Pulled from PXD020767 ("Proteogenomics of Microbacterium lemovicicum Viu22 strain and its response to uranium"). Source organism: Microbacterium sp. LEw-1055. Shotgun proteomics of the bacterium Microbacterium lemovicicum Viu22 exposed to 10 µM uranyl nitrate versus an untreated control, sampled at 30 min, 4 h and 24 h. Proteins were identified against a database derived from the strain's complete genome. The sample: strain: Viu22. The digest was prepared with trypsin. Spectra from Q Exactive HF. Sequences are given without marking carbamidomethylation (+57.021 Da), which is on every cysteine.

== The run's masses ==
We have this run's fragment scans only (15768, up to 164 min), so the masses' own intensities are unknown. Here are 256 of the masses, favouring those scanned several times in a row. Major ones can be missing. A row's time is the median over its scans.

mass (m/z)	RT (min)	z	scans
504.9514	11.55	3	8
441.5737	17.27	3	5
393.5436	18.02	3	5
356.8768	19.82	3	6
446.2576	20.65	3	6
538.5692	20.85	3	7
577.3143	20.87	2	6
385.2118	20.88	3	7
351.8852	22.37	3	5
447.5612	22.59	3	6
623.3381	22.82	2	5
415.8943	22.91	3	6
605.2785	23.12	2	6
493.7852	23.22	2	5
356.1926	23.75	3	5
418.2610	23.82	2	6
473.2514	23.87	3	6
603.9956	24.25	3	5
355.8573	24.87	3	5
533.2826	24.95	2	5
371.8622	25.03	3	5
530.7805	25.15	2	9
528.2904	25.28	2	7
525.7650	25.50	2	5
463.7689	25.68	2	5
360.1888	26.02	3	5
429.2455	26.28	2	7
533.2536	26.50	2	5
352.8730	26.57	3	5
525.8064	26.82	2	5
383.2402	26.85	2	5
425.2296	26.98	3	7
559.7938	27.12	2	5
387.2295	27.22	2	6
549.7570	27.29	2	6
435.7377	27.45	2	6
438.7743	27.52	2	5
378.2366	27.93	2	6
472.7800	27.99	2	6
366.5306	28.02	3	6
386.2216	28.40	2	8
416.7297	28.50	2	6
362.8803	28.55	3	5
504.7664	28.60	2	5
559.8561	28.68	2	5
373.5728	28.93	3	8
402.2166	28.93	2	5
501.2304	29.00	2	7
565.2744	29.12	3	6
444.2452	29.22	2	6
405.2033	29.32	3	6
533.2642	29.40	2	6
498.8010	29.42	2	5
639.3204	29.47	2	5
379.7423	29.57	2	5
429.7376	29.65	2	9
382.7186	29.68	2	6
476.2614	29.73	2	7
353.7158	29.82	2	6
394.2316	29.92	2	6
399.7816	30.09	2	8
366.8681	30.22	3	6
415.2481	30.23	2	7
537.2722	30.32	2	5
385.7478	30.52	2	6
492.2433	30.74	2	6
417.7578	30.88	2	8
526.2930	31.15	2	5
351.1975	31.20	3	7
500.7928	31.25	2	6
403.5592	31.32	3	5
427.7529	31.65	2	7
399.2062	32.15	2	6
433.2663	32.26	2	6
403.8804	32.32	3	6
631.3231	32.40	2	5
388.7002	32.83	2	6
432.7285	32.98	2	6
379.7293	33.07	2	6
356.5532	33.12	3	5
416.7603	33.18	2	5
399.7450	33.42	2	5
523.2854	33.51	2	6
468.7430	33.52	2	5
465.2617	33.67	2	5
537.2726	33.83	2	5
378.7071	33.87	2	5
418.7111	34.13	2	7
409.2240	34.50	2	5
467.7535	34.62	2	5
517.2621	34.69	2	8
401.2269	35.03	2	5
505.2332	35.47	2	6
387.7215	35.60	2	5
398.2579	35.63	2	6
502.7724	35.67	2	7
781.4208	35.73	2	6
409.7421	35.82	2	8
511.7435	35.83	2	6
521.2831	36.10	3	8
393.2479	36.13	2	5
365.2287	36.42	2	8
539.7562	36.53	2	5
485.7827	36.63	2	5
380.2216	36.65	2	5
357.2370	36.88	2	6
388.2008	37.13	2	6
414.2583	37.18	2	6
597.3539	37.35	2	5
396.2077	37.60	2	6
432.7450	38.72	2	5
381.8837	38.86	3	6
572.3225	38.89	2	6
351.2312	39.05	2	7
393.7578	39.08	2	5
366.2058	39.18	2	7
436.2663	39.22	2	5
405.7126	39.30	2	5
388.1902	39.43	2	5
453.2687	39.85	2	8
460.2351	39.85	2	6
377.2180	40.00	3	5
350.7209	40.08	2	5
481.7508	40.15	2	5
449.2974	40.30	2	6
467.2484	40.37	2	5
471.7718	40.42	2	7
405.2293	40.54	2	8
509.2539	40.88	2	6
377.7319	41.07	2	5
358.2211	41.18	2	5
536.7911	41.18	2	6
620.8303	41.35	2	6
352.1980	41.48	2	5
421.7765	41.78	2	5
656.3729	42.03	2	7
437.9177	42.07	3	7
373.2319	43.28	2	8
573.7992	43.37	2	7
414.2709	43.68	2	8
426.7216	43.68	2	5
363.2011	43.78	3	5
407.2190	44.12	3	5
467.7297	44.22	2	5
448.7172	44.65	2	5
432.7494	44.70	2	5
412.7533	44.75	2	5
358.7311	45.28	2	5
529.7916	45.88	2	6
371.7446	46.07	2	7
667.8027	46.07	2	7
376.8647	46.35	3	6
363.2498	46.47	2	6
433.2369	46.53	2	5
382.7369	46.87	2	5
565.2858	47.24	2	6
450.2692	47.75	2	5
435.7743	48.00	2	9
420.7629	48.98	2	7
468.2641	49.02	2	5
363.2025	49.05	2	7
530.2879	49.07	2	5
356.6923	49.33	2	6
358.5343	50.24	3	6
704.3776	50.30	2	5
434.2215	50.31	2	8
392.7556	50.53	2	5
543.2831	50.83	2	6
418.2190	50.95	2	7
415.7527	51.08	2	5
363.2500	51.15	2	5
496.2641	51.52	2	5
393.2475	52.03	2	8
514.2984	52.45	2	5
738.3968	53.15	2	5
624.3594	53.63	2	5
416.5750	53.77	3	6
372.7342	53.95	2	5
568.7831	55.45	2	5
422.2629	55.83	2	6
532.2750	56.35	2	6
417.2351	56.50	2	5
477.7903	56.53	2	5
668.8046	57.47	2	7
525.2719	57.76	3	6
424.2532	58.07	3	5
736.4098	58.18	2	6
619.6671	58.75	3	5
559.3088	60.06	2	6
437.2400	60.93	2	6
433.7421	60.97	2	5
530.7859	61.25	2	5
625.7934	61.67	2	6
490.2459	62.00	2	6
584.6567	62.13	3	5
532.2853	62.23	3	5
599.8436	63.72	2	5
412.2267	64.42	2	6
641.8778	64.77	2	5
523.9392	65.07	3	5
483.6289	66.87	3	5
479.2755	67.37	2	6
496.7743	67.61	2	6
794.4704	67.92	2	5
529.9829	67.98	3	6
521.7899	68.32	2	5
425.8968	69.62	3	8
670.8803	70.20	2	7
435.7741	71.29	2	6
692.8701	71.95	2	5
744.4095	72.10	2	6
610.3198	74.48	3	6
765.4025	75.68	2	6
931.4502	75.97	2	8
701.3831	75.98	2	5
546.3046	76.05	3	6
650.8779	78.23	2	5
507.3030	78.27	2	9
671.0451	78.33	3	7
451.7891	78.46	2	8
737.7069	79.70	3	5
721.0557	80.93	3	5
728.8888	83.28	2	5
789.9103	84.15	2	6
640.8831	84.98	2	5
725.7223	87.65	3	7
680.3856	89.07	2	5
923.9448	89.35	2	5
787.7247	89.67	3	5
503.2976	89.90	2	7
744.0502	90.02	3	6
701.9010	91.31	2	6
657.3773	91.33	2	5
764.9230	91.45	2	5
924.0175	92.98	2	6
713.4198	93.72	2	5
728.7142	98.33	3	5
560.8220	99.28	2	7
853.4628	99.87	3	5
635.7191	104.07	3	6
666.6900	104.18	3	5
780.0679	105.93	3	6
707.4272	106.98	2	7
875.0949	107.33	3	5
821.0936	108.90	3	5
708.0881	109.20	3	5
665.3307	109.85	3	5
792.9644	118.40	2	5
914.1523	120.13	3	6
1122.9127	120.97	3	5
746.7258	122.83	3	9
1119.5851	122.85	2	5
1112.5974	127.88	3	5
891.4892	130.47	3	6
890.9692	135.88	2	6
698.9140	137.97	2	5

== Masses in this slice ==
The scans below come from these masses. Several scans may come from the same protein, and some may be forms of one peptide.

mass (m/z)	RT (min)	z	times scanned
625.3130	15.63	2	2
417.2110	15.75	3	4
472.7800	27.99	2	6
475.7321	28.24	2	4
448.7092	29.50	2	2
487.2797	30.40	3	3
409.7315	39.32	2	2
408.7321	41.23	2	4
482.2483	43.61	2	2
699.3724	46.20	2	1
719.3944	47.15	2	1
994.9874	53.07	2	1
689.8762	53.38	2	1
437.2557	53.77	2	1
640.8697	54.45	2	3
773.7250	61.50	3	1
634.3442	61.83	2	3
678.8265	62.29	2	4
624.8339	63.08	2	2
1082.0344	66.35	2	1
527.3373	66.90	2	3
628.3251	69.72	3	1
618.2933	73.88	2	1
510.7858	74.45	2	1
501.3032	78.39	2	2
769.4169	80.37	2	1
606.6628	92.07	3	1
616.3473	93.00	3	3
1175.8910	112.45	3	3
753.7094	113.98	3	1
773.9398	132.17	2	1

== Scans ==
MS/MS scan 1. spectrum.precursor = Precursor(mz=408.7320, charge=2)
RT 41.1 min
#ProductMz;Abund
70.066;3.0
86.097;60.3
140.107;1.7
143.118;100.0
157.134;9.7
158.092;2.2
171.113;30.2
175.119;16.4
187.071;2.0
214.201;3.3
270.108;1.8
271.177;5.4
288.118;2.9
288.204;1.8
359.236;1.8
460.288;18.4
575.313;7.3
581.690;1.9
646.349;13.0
Fragment assignments: 175.119 -> y1; 288.204 -> y2; 359.236 -> y3; 460.288 -> y4; 575.313 -> y5; 646.349 -> y6; 171.113 -> b2; 158.092 -> y1-NH3; 271.177 -> y2-NH3; 143.118 -> a2; 187.071 -> internal-AD; 270.108 -> internal-ADT-H2O; 288.118 -> internal-ADT; 86.097 -> imm. L/I
Proposed sequence: GLADTALR (prob. 99%)
From: DNA-directed RNA polymerase subunit beta' (rpoC, A0A4Y3QLJ9, Microbacterium testaceum)

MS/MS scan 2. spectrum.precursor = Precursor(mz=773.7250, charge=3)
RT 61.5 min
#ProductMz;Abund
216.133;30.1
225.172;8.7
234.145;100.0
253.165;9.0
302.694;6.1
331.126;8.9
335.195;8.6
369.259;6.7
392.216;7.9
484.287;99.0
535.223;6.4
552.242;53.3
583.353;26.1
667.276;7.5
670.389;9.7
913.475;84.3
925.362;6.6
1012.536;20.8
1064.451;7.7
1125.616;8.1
Fragment assignments: 234.145 -> y2; 335.195 -> y3; 392.216 -> y4; 552.242 -> y5; 667.276 -> y6; 925.362 -> y8; 369.259 -> b3; 484.287 -> b4; 583.353 -> b5; 670.389 -> b6; 913.475 -> b8; 1012.536 -> b9; 1125.616 -> b10; 216.133 -> y2-H2O; 535.223 -> y5-NH3; 1064.451 -> y9-NH3; 253.165 -> b2-NH3; 331.126 -> internal-SQD
Proposed sequence: RLVDVSQDVIIREEDCGTSK (prob. 99%)
From: DNA-directed RNA polymerase subunit beta' (rpoC, A0A4Y3QLJ9, Microbacterium testaceum)

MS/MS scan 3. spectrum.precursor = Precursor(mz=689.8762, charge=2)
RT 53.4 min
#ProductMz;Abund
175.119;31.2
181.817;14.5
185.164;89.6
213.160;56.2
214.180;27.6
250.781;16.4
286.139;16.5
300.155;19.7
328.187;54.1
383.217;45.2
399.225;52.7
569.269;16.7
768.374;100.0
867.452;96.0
Fragment assignments: 175.119 -> y1; 383.217 -> y3; 768.374 -> y7; 867.452 -> y8; 213.160 -> b2; 328.187 -> b3; 399.225 -> b4; 185.164 -> a2; 286.139 -> internal-VDA; 300.155 -> internal-DAI
Proposed sequence: LVDAIVAQADAHR (prob. 99%)

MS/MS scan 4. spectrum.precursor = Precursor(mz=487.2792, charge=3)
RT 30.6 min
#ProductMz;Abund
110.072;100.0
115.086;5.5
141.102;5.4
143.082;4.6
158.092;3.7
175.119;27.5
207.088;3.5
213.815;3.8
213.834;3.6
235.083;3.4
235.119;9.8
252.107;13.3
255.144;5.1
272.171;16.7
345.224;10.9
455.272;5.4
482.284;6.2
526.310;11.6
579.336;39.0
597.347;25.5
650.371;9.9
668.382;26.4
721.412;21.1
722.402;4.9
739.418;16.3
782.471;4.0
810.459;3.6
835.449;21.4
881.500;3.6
Fragment assignments: 175.119 -> y1; 345.224 -> y3; 482.284 -> y4; 579.336 -> y5; 650.371 -> y6; 721.412 -> y7; 455.272 -> b4; 526.310 -> b5; 597.347 -> b6; 668.382 -> b7; 739.418 -> b8; 810.459 -> b9; 881.500 -> b10; 158.092 -> y1-NH3; 255.144 -> b5-NH3++; 722.402 -> b8-NH3; 115.086 -> internal-AA-CO; 143.082 -> internal-AA; 235.119 -> internal-PH; 110.072 -> imm. H
Proposed sequence: RLNAAAAAAAPHGLR (prob. 99%)

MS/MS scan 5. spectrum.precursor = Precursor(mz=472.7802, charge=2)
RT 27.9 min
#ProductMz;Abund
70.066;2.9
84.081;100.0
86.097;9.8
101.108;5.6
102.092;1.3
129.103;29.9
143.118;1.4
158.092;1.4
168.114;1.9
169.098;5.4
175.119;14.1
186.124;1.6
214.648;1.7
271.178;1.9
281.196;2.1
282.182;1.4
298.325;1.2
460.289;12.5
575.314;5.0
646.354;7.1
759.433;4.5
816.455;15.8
Against scan 1, the neutral mass is about 128.10 Da heavier. The peaks in common include that scan's y1, y4, y5 and y6.
Fragment assignments: 175.119 -> y1; 460.289 -> y4; 575.314 -> y5; 646.354 -> y6; 759.433 -> y7; 816.455 -> y8; 186.124 -> b2; 158.092 -> y1-NH3; 271.178 -> y2-NH3; 168.114 -> b2-H2O; 169.098 -> b2-NH3; 281.196 -> b3-H2O; 282.182 -> b3-NH3; 101.108 -> a1; 84.081 -> imm. K-NH3; 86.097 -> imm. L/I
Proposed sequence: KGLADTALR (prob. 99%)
From: DNA-directed RNA polymerase subunit beta' (rpoC, A0A4Y3QLJ9, Microbacterium testaceum)

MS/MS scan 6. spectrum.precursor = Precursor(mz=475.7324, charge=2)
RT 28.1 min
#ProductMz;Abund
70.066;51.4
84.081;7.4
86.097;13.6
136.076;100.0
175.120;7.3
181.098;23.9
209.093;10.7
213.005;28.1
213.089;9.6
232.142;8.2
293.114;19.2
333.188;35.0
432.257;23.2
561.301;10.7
Fragment assignments: 175.120 -> y1; 232.142 -> y2; 333.188 -> y3; 432.257 -> y4; 561.301 -> y5; 209.093 -> b2-H2O; 293.114 -> internal-YE; 70.066 -> imm. P; 136.076 -> imm. Y
Proposed sequence: EPYEVTGR (prob. 99%)
From: Proline--tRNA ligase (proS, A0A147F6R9, Microbacterium testaceum)

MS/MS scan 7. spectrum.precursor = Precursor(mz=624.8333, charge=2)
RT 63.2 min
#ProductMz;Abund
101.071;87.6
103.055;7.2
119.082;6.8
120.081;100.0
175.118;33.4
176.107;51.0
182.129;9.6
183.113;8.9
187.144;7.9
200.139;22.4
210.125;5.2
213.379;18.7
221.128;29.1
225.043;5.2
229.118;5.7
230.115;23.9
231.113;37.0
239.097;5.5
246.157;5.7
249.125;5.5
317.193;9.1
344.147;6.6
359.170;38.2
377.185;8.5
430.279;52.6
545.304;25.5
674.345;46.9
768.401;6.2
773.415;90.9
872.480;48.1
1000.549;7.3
Fragment assignments: 175.118 -> y1; 246.157 -> y2; 317.193 -> y3; 430.279 -> y4; 545.304 -> y5; 674.345 -> y6; 773.415 -> y7; 872.480 -> y8; 1000.549 -> y9; 249.125 -> b2; 377.185 -> b3; 231.113 -> b2-H2O; 359.170 -> b3-H2O; 221.128 -> a2; 229.118 -> internal-VE; 230.115 -> internal-TQ; 344.147 -> internal-VED; 101.071 -> imm. Q; 120.081 -> imm. F
Proposed sequence: FTQVVEDIAAR (prob. 99%)

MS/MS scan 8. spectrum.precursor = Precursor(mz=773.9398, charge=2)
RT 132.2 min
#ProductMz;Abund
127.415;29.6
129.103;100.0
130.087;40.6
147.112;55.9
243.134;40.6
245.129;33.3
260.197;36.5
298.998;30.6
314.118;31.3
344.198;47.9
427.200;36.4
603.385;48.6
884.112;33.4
Fragment assignments: 147.112 -> y1; 260.197 -> y2; 603.385 -> y5; 314.118 -> b3; 427.200 -> b4; 129.103 -> y1-H2O; 130.087 -> y1-NH3; 243.134 -> internal-LE; 245.129 -> internal-PF; 344.198 -> internal-PFV
Proposed sequence: (-17.03)-QMALELFKPFVIK (prob. 90%)
From: DNA-directed RNA polymerase subunit beta' (rpoC, A0A4Y3QLJ9, Microbacterium testaceum)

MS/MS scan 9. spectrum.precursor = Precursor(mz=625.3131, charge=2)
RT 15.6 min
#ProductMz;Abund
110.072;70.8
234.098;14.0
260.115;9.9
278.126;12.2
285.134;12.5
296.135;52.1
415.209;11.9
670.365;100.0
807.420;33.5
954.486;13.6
Fragment assignments: 670.365 -> y7; 807.420 -> y8; 954.486 -> y9; 296.135 -> b3; 278.126 -> b3-H2O; 285.134 -> internal-HF; 110.072 -> imm. H
Proposed sequence: GTHFHPGANVGR (prob. 90%)
From: a variant or close relative of 50S ribosomal protein L27 (rpmA, A0ACD4B9R4, Microbacterium maritypicum)

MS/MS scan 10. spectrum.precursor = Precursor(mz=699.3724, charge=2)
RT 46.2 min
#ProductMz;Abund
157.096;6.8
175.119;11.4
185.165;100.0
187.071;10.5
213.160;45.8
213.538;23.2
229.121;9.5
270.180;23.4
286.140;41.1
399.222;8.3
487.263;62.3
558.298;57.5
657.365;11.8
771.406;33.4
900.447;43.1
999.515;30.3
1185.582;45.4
Fragment assignments: 175.119 -> y1; 487.263 -> y5; 558.298 -> y6; 657.365 -> y7; 771.406 -> y8; 900.447 -> y9; 999.515 -> y10; 1185.582 -> y12; 213.160 -> b2; 270.180 -> b3; 399.222 -> b4; 185.165 -> a2; 157.096 -> internal-VG; 187.071 -> internal-GE; 286.140 -> internal-VGE
Proposed sequence: IVGEVENVAPGASR (prob. 99%)
From: Lipoprotein (MTE01_05840, A0A4Y3QIA0, Microbacterium testaceum)

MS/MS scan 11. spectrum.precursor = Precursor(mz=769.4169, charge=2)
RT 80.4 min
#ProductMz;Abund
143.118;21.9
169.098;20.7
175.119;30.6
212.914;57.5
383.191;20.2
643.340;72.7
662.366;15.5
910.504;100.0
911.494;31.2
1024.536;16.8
Fragment assignments: 175.119 -> y1; 643.340 -> y5; 910.504 -> y8; 1024.536 -> y9; 383.191 -> b4-H2O; 143.118 -> a2; 169.098 -> internal-PA
Proposed sequence: GLTELNPAVPEELR (prob. 90%)

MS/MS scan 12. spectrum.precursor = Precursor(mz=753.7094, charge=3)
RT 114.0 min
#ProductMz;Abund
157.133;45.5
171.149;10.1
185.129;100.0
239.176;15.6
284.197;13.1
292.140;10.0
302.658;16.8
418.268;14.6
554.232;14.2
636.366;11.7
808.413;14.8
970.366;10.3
Fragment assignments: 418.268 -> y4; 636.366 -> y6; 808.413 -> y8; 185.129 -> b2; 284.197 -> b3; 157.133 -> a2; 292.140 -> internal-PGH; 554.232 -> internal-PGHFD
Proposed sequence: LAVVPGHFDWDDVGDFASLAK (prob. 90%)

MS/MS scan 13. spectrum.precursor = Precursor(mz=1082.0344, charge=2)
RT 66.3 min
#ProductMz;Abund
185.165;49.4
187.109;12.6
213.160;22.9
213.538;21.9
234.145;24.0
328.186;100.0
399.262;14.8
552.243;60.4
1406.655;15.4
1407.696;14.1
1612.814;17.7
Relative to scan 2, this peptide measures about 156.10 Da lighter. Shared peaks include that scan's y2 and y5. Shifted by that mass: scan 2's b3 to 213.160 (b2 here), b4 to 328.186 (b3 here).
Fragment assignments: 234.145 -> y2; 552.243 -> y5; 213.160 -> b2; 328.186 -> b3; 185.165 -> a2; 187.109 -> internal-VS
Proposed sequence: LVDVSQDVIIREEDCGTSK (prob. 60%)
From: DNA-directed RNA polymerase subunit beta' (rpoC, A0A4Y3QLJ9, Microbacterium testaceum), if the peptide is right

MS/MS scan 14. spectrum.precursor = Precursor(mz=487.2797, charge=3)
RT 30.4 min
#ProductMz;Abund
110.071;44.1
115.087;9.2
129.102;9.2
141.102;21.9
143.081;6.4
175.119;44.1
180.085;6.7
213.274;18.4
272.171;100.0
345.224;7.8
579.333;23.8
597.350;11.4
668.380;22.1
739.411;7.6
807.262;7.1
Same precursor as scan 4 and at about the same time. Shared peaks include scan 4's b6, b7, b8, y1, y3 and y5.
Fragment assignments: 175.119 -> y1; 345.224 -> y3; 579.333 -> y5; 597.350 -> b6; 668.380 -> b7; 739.411 -> b8; 115.087 -> internal-AA-CO; 143.081 -> internal-AA; 110.071 -> imm. H
Proposed sequence: RLNAAAAAAAPHGLR (prob. 90%)

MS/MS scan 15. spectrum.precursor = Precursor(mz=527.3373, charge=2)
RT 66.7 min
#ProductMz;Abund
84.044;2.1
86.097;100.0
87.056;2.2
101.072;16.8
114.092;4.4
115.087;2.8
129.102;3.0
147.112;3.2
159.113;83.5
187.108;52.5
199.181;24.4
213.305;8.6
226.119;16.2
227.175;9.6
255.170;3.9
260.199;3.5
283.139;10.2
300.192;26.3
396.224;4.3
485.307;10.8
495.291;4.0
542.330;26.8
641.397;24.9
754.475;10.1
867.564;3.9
Fragment assignments: 147.112 -> y1; 260.199 -> y2; 485.307 -> y4; 542.330 -> y5; 641.397 -> y6; 754.475 -> y7; 867.564 -> y8; 187.108 -> b2; 300.192 -> b3; 129.102 -> y1-H2O; 159.113 -> a2; 199.181 -> internal-II-CO; 226.119 -> internal-PQ; 227.175 -> internal-II; 283.139 -> internal-GPQ; 396.224 -> internal-GPQL; 84.044 -> imm. Q-NH3; 86.097 -> imm. L/I; 101.072 -> imm. Q
Proposed sequence: SVIIVGPQLK (prob. 99%)
From: DNA-directed RNA polymerase subunit beta' (rpoC, A0A4Y3QLJ9, Microbacterium testaceum)

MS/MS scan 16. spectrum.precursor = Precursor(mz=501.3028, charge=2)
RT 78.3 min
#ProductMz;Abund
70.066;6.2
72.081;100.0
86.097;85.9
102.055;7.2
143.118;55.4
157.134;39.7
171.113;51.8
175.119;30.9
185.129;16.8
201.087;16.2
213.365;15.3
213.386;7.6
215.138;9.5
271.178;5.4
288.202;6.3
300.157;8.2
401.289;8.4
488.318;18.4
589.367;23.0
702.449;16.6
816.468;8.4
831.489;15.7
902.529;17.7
Fragment assignments: 175.119 -> y1; 288.202 -> y2; 401.289 -> y3; 488.318 -> y4; 589.367 -> y5; 702.449 -> y6; 831.489 -> y7; 902.529 -> y8; 171.113 -> b2; 300.157 -> b3; 271.178 -> y2-NH3; 143.118 -> a2; 201.087 -> internal-AE; 215.138 -> internal-LT; 72.081 -> imm. V; 86.097 -> imm. L/I; 102.055 -> imm. E
Proposed sequence: VAELTSLLR (prob. 99%)

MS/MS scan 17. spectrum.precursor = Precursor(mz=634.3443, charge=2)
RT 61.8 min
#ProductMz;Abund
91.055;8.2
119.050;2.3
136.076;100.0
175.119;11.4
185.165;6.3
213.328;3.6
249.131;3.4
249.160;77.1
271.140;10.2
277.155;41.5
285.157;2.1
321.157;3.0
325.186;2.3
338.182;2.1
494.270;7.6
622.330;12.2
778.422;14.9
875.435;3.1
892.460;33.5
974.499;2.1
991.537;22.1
Fragment assignments: 175.119 -> y1; 338.182 -> y2; 494.270 -> y4; 622.330 -> y5; 778.422 -> y7; 892.460 -> y8; 991.537 -> y9; 277.155 -> b2; 321.157 -> y2-NH3; 875.435 -> y8-NH3; 974.499 -> y9-NH3; 249.160 -> a2; 271.140 -> internal-VNG; 285.157 -> internal-GVQ; 136.076 -> imm. Y
Proposed sequence: YLVNGVQGVYR (prob. 99%)
From: DNA-directed RNA polymerase subunit beta' (rpoC, A0A4Y3QLJ9, Microbacterium testaceum)

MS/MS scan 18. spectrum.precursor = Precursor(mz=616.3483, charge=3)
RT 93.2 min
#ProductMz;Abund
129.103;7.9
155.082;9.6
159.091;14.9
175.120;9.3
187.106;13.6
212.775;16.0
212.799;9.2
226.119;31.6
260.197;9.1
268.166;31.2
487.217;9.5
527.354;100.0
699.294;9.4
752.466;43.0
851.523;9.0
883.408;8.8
Fragment assignments: 260.197 -> y2; 527.354 -> y5; 752.466 -> y7; 851.523 -> y8; 187.106 -> b2; 487.217 -> b6; 699.294 -> b8; 883.408 -> b10; 129.103 -> y1-H2O; 226.119 -> b3-H2O; 155.082 -> internal-PG; 268.166 -> internal-PGL
Proposed sequence: VSGGDAPDIAIVPQPGLLK (prob. 90%)
From: Sugar ABC transporter substrate-binding protein (DC432_01075, A0A2T7WZ50, Microbacterium testaceum)

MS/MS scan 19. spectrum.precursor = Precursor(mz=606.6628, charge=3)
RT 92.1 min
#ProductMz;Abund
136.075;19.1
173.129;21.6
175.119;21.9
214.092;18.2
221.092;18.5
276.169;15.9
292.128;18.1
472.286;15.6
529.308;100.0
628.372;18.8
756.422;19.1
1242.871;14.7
Fragment assignments: 175.119 -> y1; 276.169 -> y2; 472.286 -> y4; 529.308 -> y5; 628.372 -> y6; 756.422 -> y7; 221.092 -> b2; 292.128 -> b3; 136.075 -> imm. Y
Proposed sequence: YGAIALASSLDQVGPVTR (prob. 90%)
From: Glutamyl-tRNA(Gln) amidotransferase subunit A (gatA, A0A4Y3QPV1, Microbacterium testaceum)

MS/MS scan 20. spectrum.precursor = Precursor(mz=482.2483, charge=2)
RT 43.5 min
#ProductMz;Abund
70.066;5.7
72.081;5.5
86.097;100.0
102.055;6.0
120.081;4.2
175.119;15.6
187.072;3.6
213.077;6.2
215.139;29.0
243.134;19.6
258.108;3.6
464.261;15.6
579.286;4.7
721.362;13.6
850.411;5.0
Fragment assignments: 175.119 -> y1; 464.261 -> y4; 579.286 -> y5; 721.362 -> y7; 850.411 -> y8; 243.134 -> b2; 215.139 -> a2; 187.072 -> internal-AD; 258.108 -> internal-AAD; 86.097 -> imm. L/I; 102.055 -> imm. E; 120.081 -> imm. F
Proposed sequence: IEAADAAFR (prob. 99%)

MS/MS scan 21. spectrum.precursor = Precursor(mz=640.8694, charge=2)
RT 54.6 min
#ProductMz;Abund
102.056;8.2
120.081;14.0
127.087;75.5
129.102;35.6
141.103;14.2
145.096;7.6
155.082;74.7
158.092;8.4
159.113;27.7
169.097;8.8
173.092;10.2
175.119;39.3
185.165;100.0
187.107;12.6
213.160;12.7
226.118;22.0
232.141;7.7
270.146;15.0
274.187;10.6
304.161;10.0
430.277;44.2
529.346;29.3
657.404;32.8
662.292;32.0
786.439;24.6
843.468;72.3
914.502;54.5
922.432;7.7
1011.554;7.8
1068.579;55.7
Fragment assignments: 175.119 -> y1; 274.187 -> y2; 430.277 -> y4; 529.346 -> y5; 657.404 -> y6; 786.439 -> y7; 843.468 -> y8; 914.502 -> y9; 1011.554 -> y10; 1068.579 -> y11; 213.160 -> b2; 158.092 -> y1-NH3; 185.165 -> a2; 127.087 -> internal-GP-CO; 141.103 -> internal-PA-CO; 155.082 -> internal-GP; 169.097 -> internal-PA; 226.118 -> internal-GPA; 102.056 -> imm. E
Proposed sequence: LVGPAGEQVGVVR (prob. 99%)

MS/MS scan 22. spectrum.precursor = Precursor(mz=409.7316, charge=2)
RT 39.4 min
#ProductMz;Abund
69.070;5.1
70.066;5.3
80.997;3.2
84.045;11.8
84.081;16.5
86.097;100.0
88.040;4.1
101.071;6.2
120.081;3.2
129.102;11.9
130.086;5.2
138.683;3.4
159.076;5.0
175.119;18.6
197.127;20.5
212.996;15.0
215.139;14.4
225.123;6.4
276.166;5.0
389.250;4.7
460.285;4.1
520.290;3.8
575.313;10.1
Fragment assignments: 175.119 -> y1; 389.250 -> y3; 460.285 -> y4; 159.076 -> b2; 197.127 -> internal-TL-H2O; 215.139 -> internal-TL; 86.097 -> imm. L/I
Proposed sequence: SAGAAATLR at M+1 (prob. 75%)

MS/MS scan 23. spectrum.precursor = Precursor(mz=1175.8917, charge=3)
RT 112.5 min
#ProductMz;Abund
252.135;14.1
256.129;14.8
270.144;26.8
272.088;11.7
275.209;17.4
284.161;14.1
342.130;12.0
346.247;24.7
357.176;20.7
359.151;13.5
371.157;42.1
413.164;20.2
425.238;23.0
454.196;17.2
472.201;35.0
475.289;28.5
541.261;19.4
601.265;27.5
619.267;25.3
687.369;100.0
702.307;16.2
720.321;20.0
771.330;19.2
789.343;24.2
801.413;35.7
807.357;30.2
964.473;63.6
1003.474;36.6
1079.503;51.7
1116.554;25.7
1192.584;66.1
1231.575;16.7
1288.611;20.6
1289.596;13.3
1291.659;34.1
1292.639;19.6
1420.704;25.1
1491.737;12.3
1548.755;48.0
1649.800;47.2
Fragment assignments: 275.209 -> y2; 346.247 -> y3; 475.289 -> y4; 687.369 -> y6; 801.413 -> y7; 964.473 -> y8; 1079.503 -> y9; 1192.584 -> y10; 1291.659 -> y11; 1420.704 -> y12; 1491.737 -> y13; 1548.755 -> y14; 1649.800 -> y15; 270.144 -> b3; 357.176 -> b4; 472.201 -> b5; 619.267 -> b6; 720.321 -> b7; 807.357 -> b8; 1003.474 -> b10; 1116.554 -> b11; 1231.575 -> b12; 1288.611 -> b13; 252.135 -> b3-H2O; 454.196 -> b5-H2O; 601.265 -> b6-H2O; 702.307 -> b7-H2O; 789.343 -> b8-H2O; 256.129 -> internal-PAS; 284.161 -> internal-SPV; 342.130 -> internal-PDE; 371.157 -> internal-PASD; 413.164 -> internal-PDEA; 425.238 -> internal-PVID; 541.261 -> internal-PDEAK
Proposed sequence: TPASDFTSPVIDGWSDSLTGAEVLDYNPDEAKK (prob. 98%)

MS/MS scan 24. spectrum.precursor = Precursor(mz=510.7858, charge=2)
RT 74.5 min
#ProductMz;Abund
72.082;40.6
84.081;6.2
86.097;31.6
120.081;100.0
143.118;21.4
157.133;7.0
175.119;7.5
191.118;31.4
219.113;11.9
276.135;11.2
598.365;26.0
Fragment assignments: 175.119 -> y1; 598.365 -> y5; 219.113 -> b2; 276.135 -> b3; 191.118 -> a2; 72.082 -> imm. V; 120.081 -> imm. F
Proposed sequence: FAGFPVQVR (prob. 99%)

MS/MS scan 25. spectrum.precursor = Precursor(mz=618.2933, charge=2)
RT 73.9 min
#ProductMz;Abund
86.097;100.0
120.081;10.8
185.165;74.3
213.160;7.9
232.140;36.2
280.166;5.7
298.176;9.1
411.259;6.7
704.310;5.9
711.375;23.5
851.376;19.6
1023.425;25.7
Fragment assignments: 232.140 -> y2; 704.310 -> y6; 851.376 -> y7; 1023.425 -> y9; 213.160 -> b2; 185.165 -> a2; 86.097 -> imm. L/I; 120.081 -> imm. F
Proposed sequence: VIGDFNGWDGR (prob. 90%)

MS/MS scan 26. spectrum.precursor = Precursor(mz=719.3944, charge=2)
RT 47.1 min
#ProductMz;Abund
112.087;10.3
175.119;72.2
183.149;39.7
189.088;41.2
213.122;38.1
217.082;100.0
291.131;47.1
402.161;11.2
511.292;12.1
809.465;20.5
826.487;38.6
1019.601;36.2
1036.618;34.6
Fragment assignments: 175.119 -> y1; 826.487 -> y7; 1036.618 -> y9; 217.082 -> b2; 402.161 -> b4; 809.465 -> y7-NH3; 1019.601 -> y9-NH3; 189.088 -> a2; 112.087 -> imm. R-NH3
Proposed sequence: SEGQPIPEVGLRR (prob. 90%)

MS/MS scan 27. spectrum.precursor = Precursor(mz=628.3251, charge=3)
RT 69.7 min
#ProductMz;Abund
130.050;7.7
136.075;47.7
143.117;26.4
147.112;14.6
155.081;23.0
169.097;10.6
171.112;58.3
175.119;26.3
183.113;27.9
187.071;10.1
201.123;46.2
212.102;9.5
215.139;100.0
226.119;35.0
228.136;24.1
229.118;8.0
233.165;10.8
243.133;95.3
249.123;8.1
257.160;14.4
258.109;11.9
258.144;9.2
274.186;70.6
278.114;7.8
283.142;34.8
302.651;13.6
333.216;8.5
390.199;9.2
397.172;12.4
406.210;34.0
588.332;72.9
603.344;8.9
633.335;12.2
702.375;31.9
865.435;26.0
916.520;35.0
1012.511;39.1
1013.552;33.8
Fragment assignments: none
Proposed sequence: unassigned

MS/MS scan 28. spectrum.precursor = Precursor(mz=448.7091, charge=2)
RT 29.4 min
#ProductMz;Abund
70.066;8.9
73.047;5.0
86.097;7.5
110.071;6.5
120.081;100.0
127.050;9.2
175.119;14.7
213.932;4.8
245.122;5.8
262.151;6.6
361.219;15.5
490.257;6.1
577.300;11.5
Fragment assignments: 175.119 -> y1; 262.151 -> y2; 361.219 -> y3; 490.257 -> y4; 577.300 -> y5; 245.122 -> y2-NH3; 120.081 -> imm. F
Proposed sequence: GDFSEVSR (prob. 99%)
From: 4-hydroxy-tetrahydrodipicolinate synthase (dapA, A0A4Y3QHK6, Microbacterium testaceum)

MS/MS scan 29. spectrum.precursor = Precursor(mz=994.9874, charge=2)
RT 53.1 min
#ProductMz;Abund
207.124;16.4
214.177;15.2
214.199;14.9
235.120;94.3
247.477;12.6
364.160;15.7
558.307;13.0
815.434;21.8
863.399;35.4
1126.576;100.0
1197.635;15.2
Fragment assignments: 558.307 -> y6; 815.434 -> y9; 1126.576 -> y12; 1197.635 -> y13; 235.120 -> b2; 364.160 -> b3; 863.399 -> b8; 207.124 -> a2
Proposed sequence: PHEEADLAPVDSVAPAASGR (prob. 90%)

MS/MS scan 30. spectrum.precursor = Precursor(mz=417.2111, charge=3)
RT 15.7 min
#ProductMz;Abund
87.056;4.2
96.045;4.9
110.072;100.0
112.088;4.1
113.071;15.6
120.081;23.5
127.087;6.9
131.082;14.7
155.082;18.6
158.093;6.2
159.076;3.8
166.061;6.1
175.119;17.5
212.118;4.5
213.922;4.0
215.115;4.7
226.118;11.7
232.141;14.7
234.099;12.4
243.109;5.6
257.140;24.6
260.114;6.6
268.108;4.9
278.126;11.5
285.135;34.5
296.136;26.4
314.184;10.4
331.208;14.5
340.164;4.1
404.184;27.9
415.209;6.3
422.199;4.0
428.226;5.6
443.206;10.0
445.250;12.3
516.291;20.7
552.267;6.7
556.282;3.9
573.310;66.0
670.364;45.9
Fragment assignments: 175.119 -> y1; 232.141 -> y2; 331.208 -> y3; 445.250 -> y4; 516.291 -> y5; 573.310 -> y6; 670.364 -> y7; 159.076 -> b2; 296.136 -> b3; 443.206 -> b4; 158.093 -> y1-NH3; 215.115 -> y2-NH3; 314.184 -> y3-NH3; 428.226 -> y4-NH3; 556.282 -> y6-NH3; 278.126 -> b3-H2O; 131.082 -> a2; 415.209 -> a4; 127.087 -> internal-PG-CO; 155.082 -> internal-PG; 226.118 -> internal-PGA; 243.109 -> internal-GAN; 257.140 -> internal-HF-CO; 285.135 -> internal-HF; 340.164 -> internal-PGAN; 87.056 -> imm. N; 110.072 -> imm. H; 112.088 -> imm. R-NH3; 120.081 -> imm. F
Proposed sequence: GTHFHPGANVGR (prob. 99%)
From: a variant or close relative of 50S ribosomal protein L27 (rpmA, A0ACD4B9R4, Microbacterium maritypicum)

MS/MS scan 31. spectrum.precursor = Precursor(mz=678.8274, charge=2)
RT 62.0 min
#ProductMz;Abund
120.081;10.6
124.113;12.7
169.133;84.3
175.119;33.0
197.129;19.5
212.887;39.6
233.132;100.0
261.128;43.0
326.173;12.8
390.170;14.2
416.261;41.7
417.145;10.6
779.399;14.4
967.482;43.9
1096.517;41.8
Fragment assignments: 175.119 -> y1; 416.261 -> y3; 779.399 -> y6; 967.482 -> y8; 1096.517 -> y9; 261.128 -> b2; 390.170 -> b3; 197.129 -> b2-CH4SO; 326.173 -> b3-CH4SO; 233.132 -> a2; 120.081 -> imm. F
Proposed sequence: M(+15.99)LESTTFDQIR (prob. 50%); M(+15.99)LESTTFDQLR (prob. 50%)
The sequence fits with Ile and with Leu.
From: DNA-directed RNA polymerase subunit beta' (rpoC, A0A4Y3QLJ9, Microbacterium testaceum)

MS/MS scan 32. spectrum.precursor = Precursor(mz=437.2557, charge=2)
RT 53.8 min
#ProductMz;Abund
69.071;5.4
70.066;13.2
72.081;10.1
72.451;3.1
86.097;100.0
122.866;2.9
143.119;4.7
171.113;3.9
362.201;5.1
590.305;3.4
Fragment assignments: 362.201 -> y4; 590.305 -> y6; 171.113 -> b2; 143.119 -> a2; 86.097 -> imm. L/I
Proposed sequence: IGIDIGGTK (prob. 90%)

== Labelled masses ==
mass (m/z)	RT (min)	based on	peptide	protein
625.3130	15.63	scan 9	GTHFHPGANVGR	a variant or close relative of rpmA
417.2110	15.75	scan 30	GTHFHPGANVGR	a variant or close relative of rpmA
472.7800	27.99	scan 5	KGLADTALR	rpoC
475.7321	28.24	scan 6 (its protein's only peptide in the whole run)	EPYEVTGR	proS (rests on one peptide)
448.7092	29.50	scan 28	GDFSEVSR	dapA
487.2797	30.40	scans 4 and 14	RLNAAAAAAAPHGLR	-
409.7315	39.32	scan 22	SAGAAATLR at M+1 (uncertain)	-
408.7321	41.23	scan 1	GLADTALR	rpoC
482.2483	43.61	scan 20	IEAADAAFR	-
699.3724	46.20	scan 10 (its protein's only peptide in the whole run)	IVGEVENVAPGASR	Lipoprotein (A0A4Y3QIA0) (rests on one peptide)
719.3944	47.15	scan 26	SEGQPIPEVGLRR	-
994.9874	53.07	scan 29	PHEEADLAPVDSVAPAASGR	-
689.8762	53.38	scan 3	LVDAIVAQADAHR	-
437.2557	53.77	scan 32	IGIDIGGTK	-
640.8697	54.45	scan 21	LVGPAGEQVGVVR	-
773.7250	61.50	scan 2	RLVDVSQDVIIREEDCGTSK	rpoC
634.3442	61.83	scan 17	YLVNGVQGVYR	rpoC
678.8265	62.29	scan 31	M(+15.99)LESTTFDQIR (I or L uncertain)	rpoC
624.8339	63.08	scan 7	FTQVVEDIAAR	-
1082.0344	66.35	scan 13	LVDVSQDVIIREEDCGTSK (uncertain)	rpoC, if the peptide is right
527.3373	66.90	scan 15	SVIIVGPQLK	rpoC
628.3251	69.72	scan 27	unknown	-
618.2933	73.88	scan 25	VIGDFNGWDGR	-
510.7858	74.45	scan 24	FAGFPVQVR	-
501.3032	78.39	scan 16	VAELTSLLR	-
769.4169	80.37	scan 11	GLTELNPAVPEELR	-
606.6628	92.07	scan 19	YGAIALASSLDQVGPVTR	gatA
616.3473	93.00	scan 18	VSGGDAPDIAIVPQPGLLK	Sugar ABC transporter substrate-binding protein (A0A2T7WZ50)
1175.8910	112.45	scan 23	TPASDFTSPVIDGWSDSLTGAEVLDYNPDEAKK	-
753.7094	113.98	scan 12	LAVVPGHFDWDDVGDFASLAK	-
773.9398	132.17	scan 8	(-17.03)-QMALELFKPFVIK	rpoC

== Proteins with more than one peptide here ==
- Scans 1, 2, 5, 8, 15, 17 and 31: 7 peptides of DNA-directed RNA polymerase subunit beta' (rpoC, A0A4Y3QLJ9, Microbacterium testaceum). These scans cover residues 1-11, 428-437, 446-458, 841-849, 859-878 and 1106-1116 of its 1291 residues. Scan 13 may belong here too.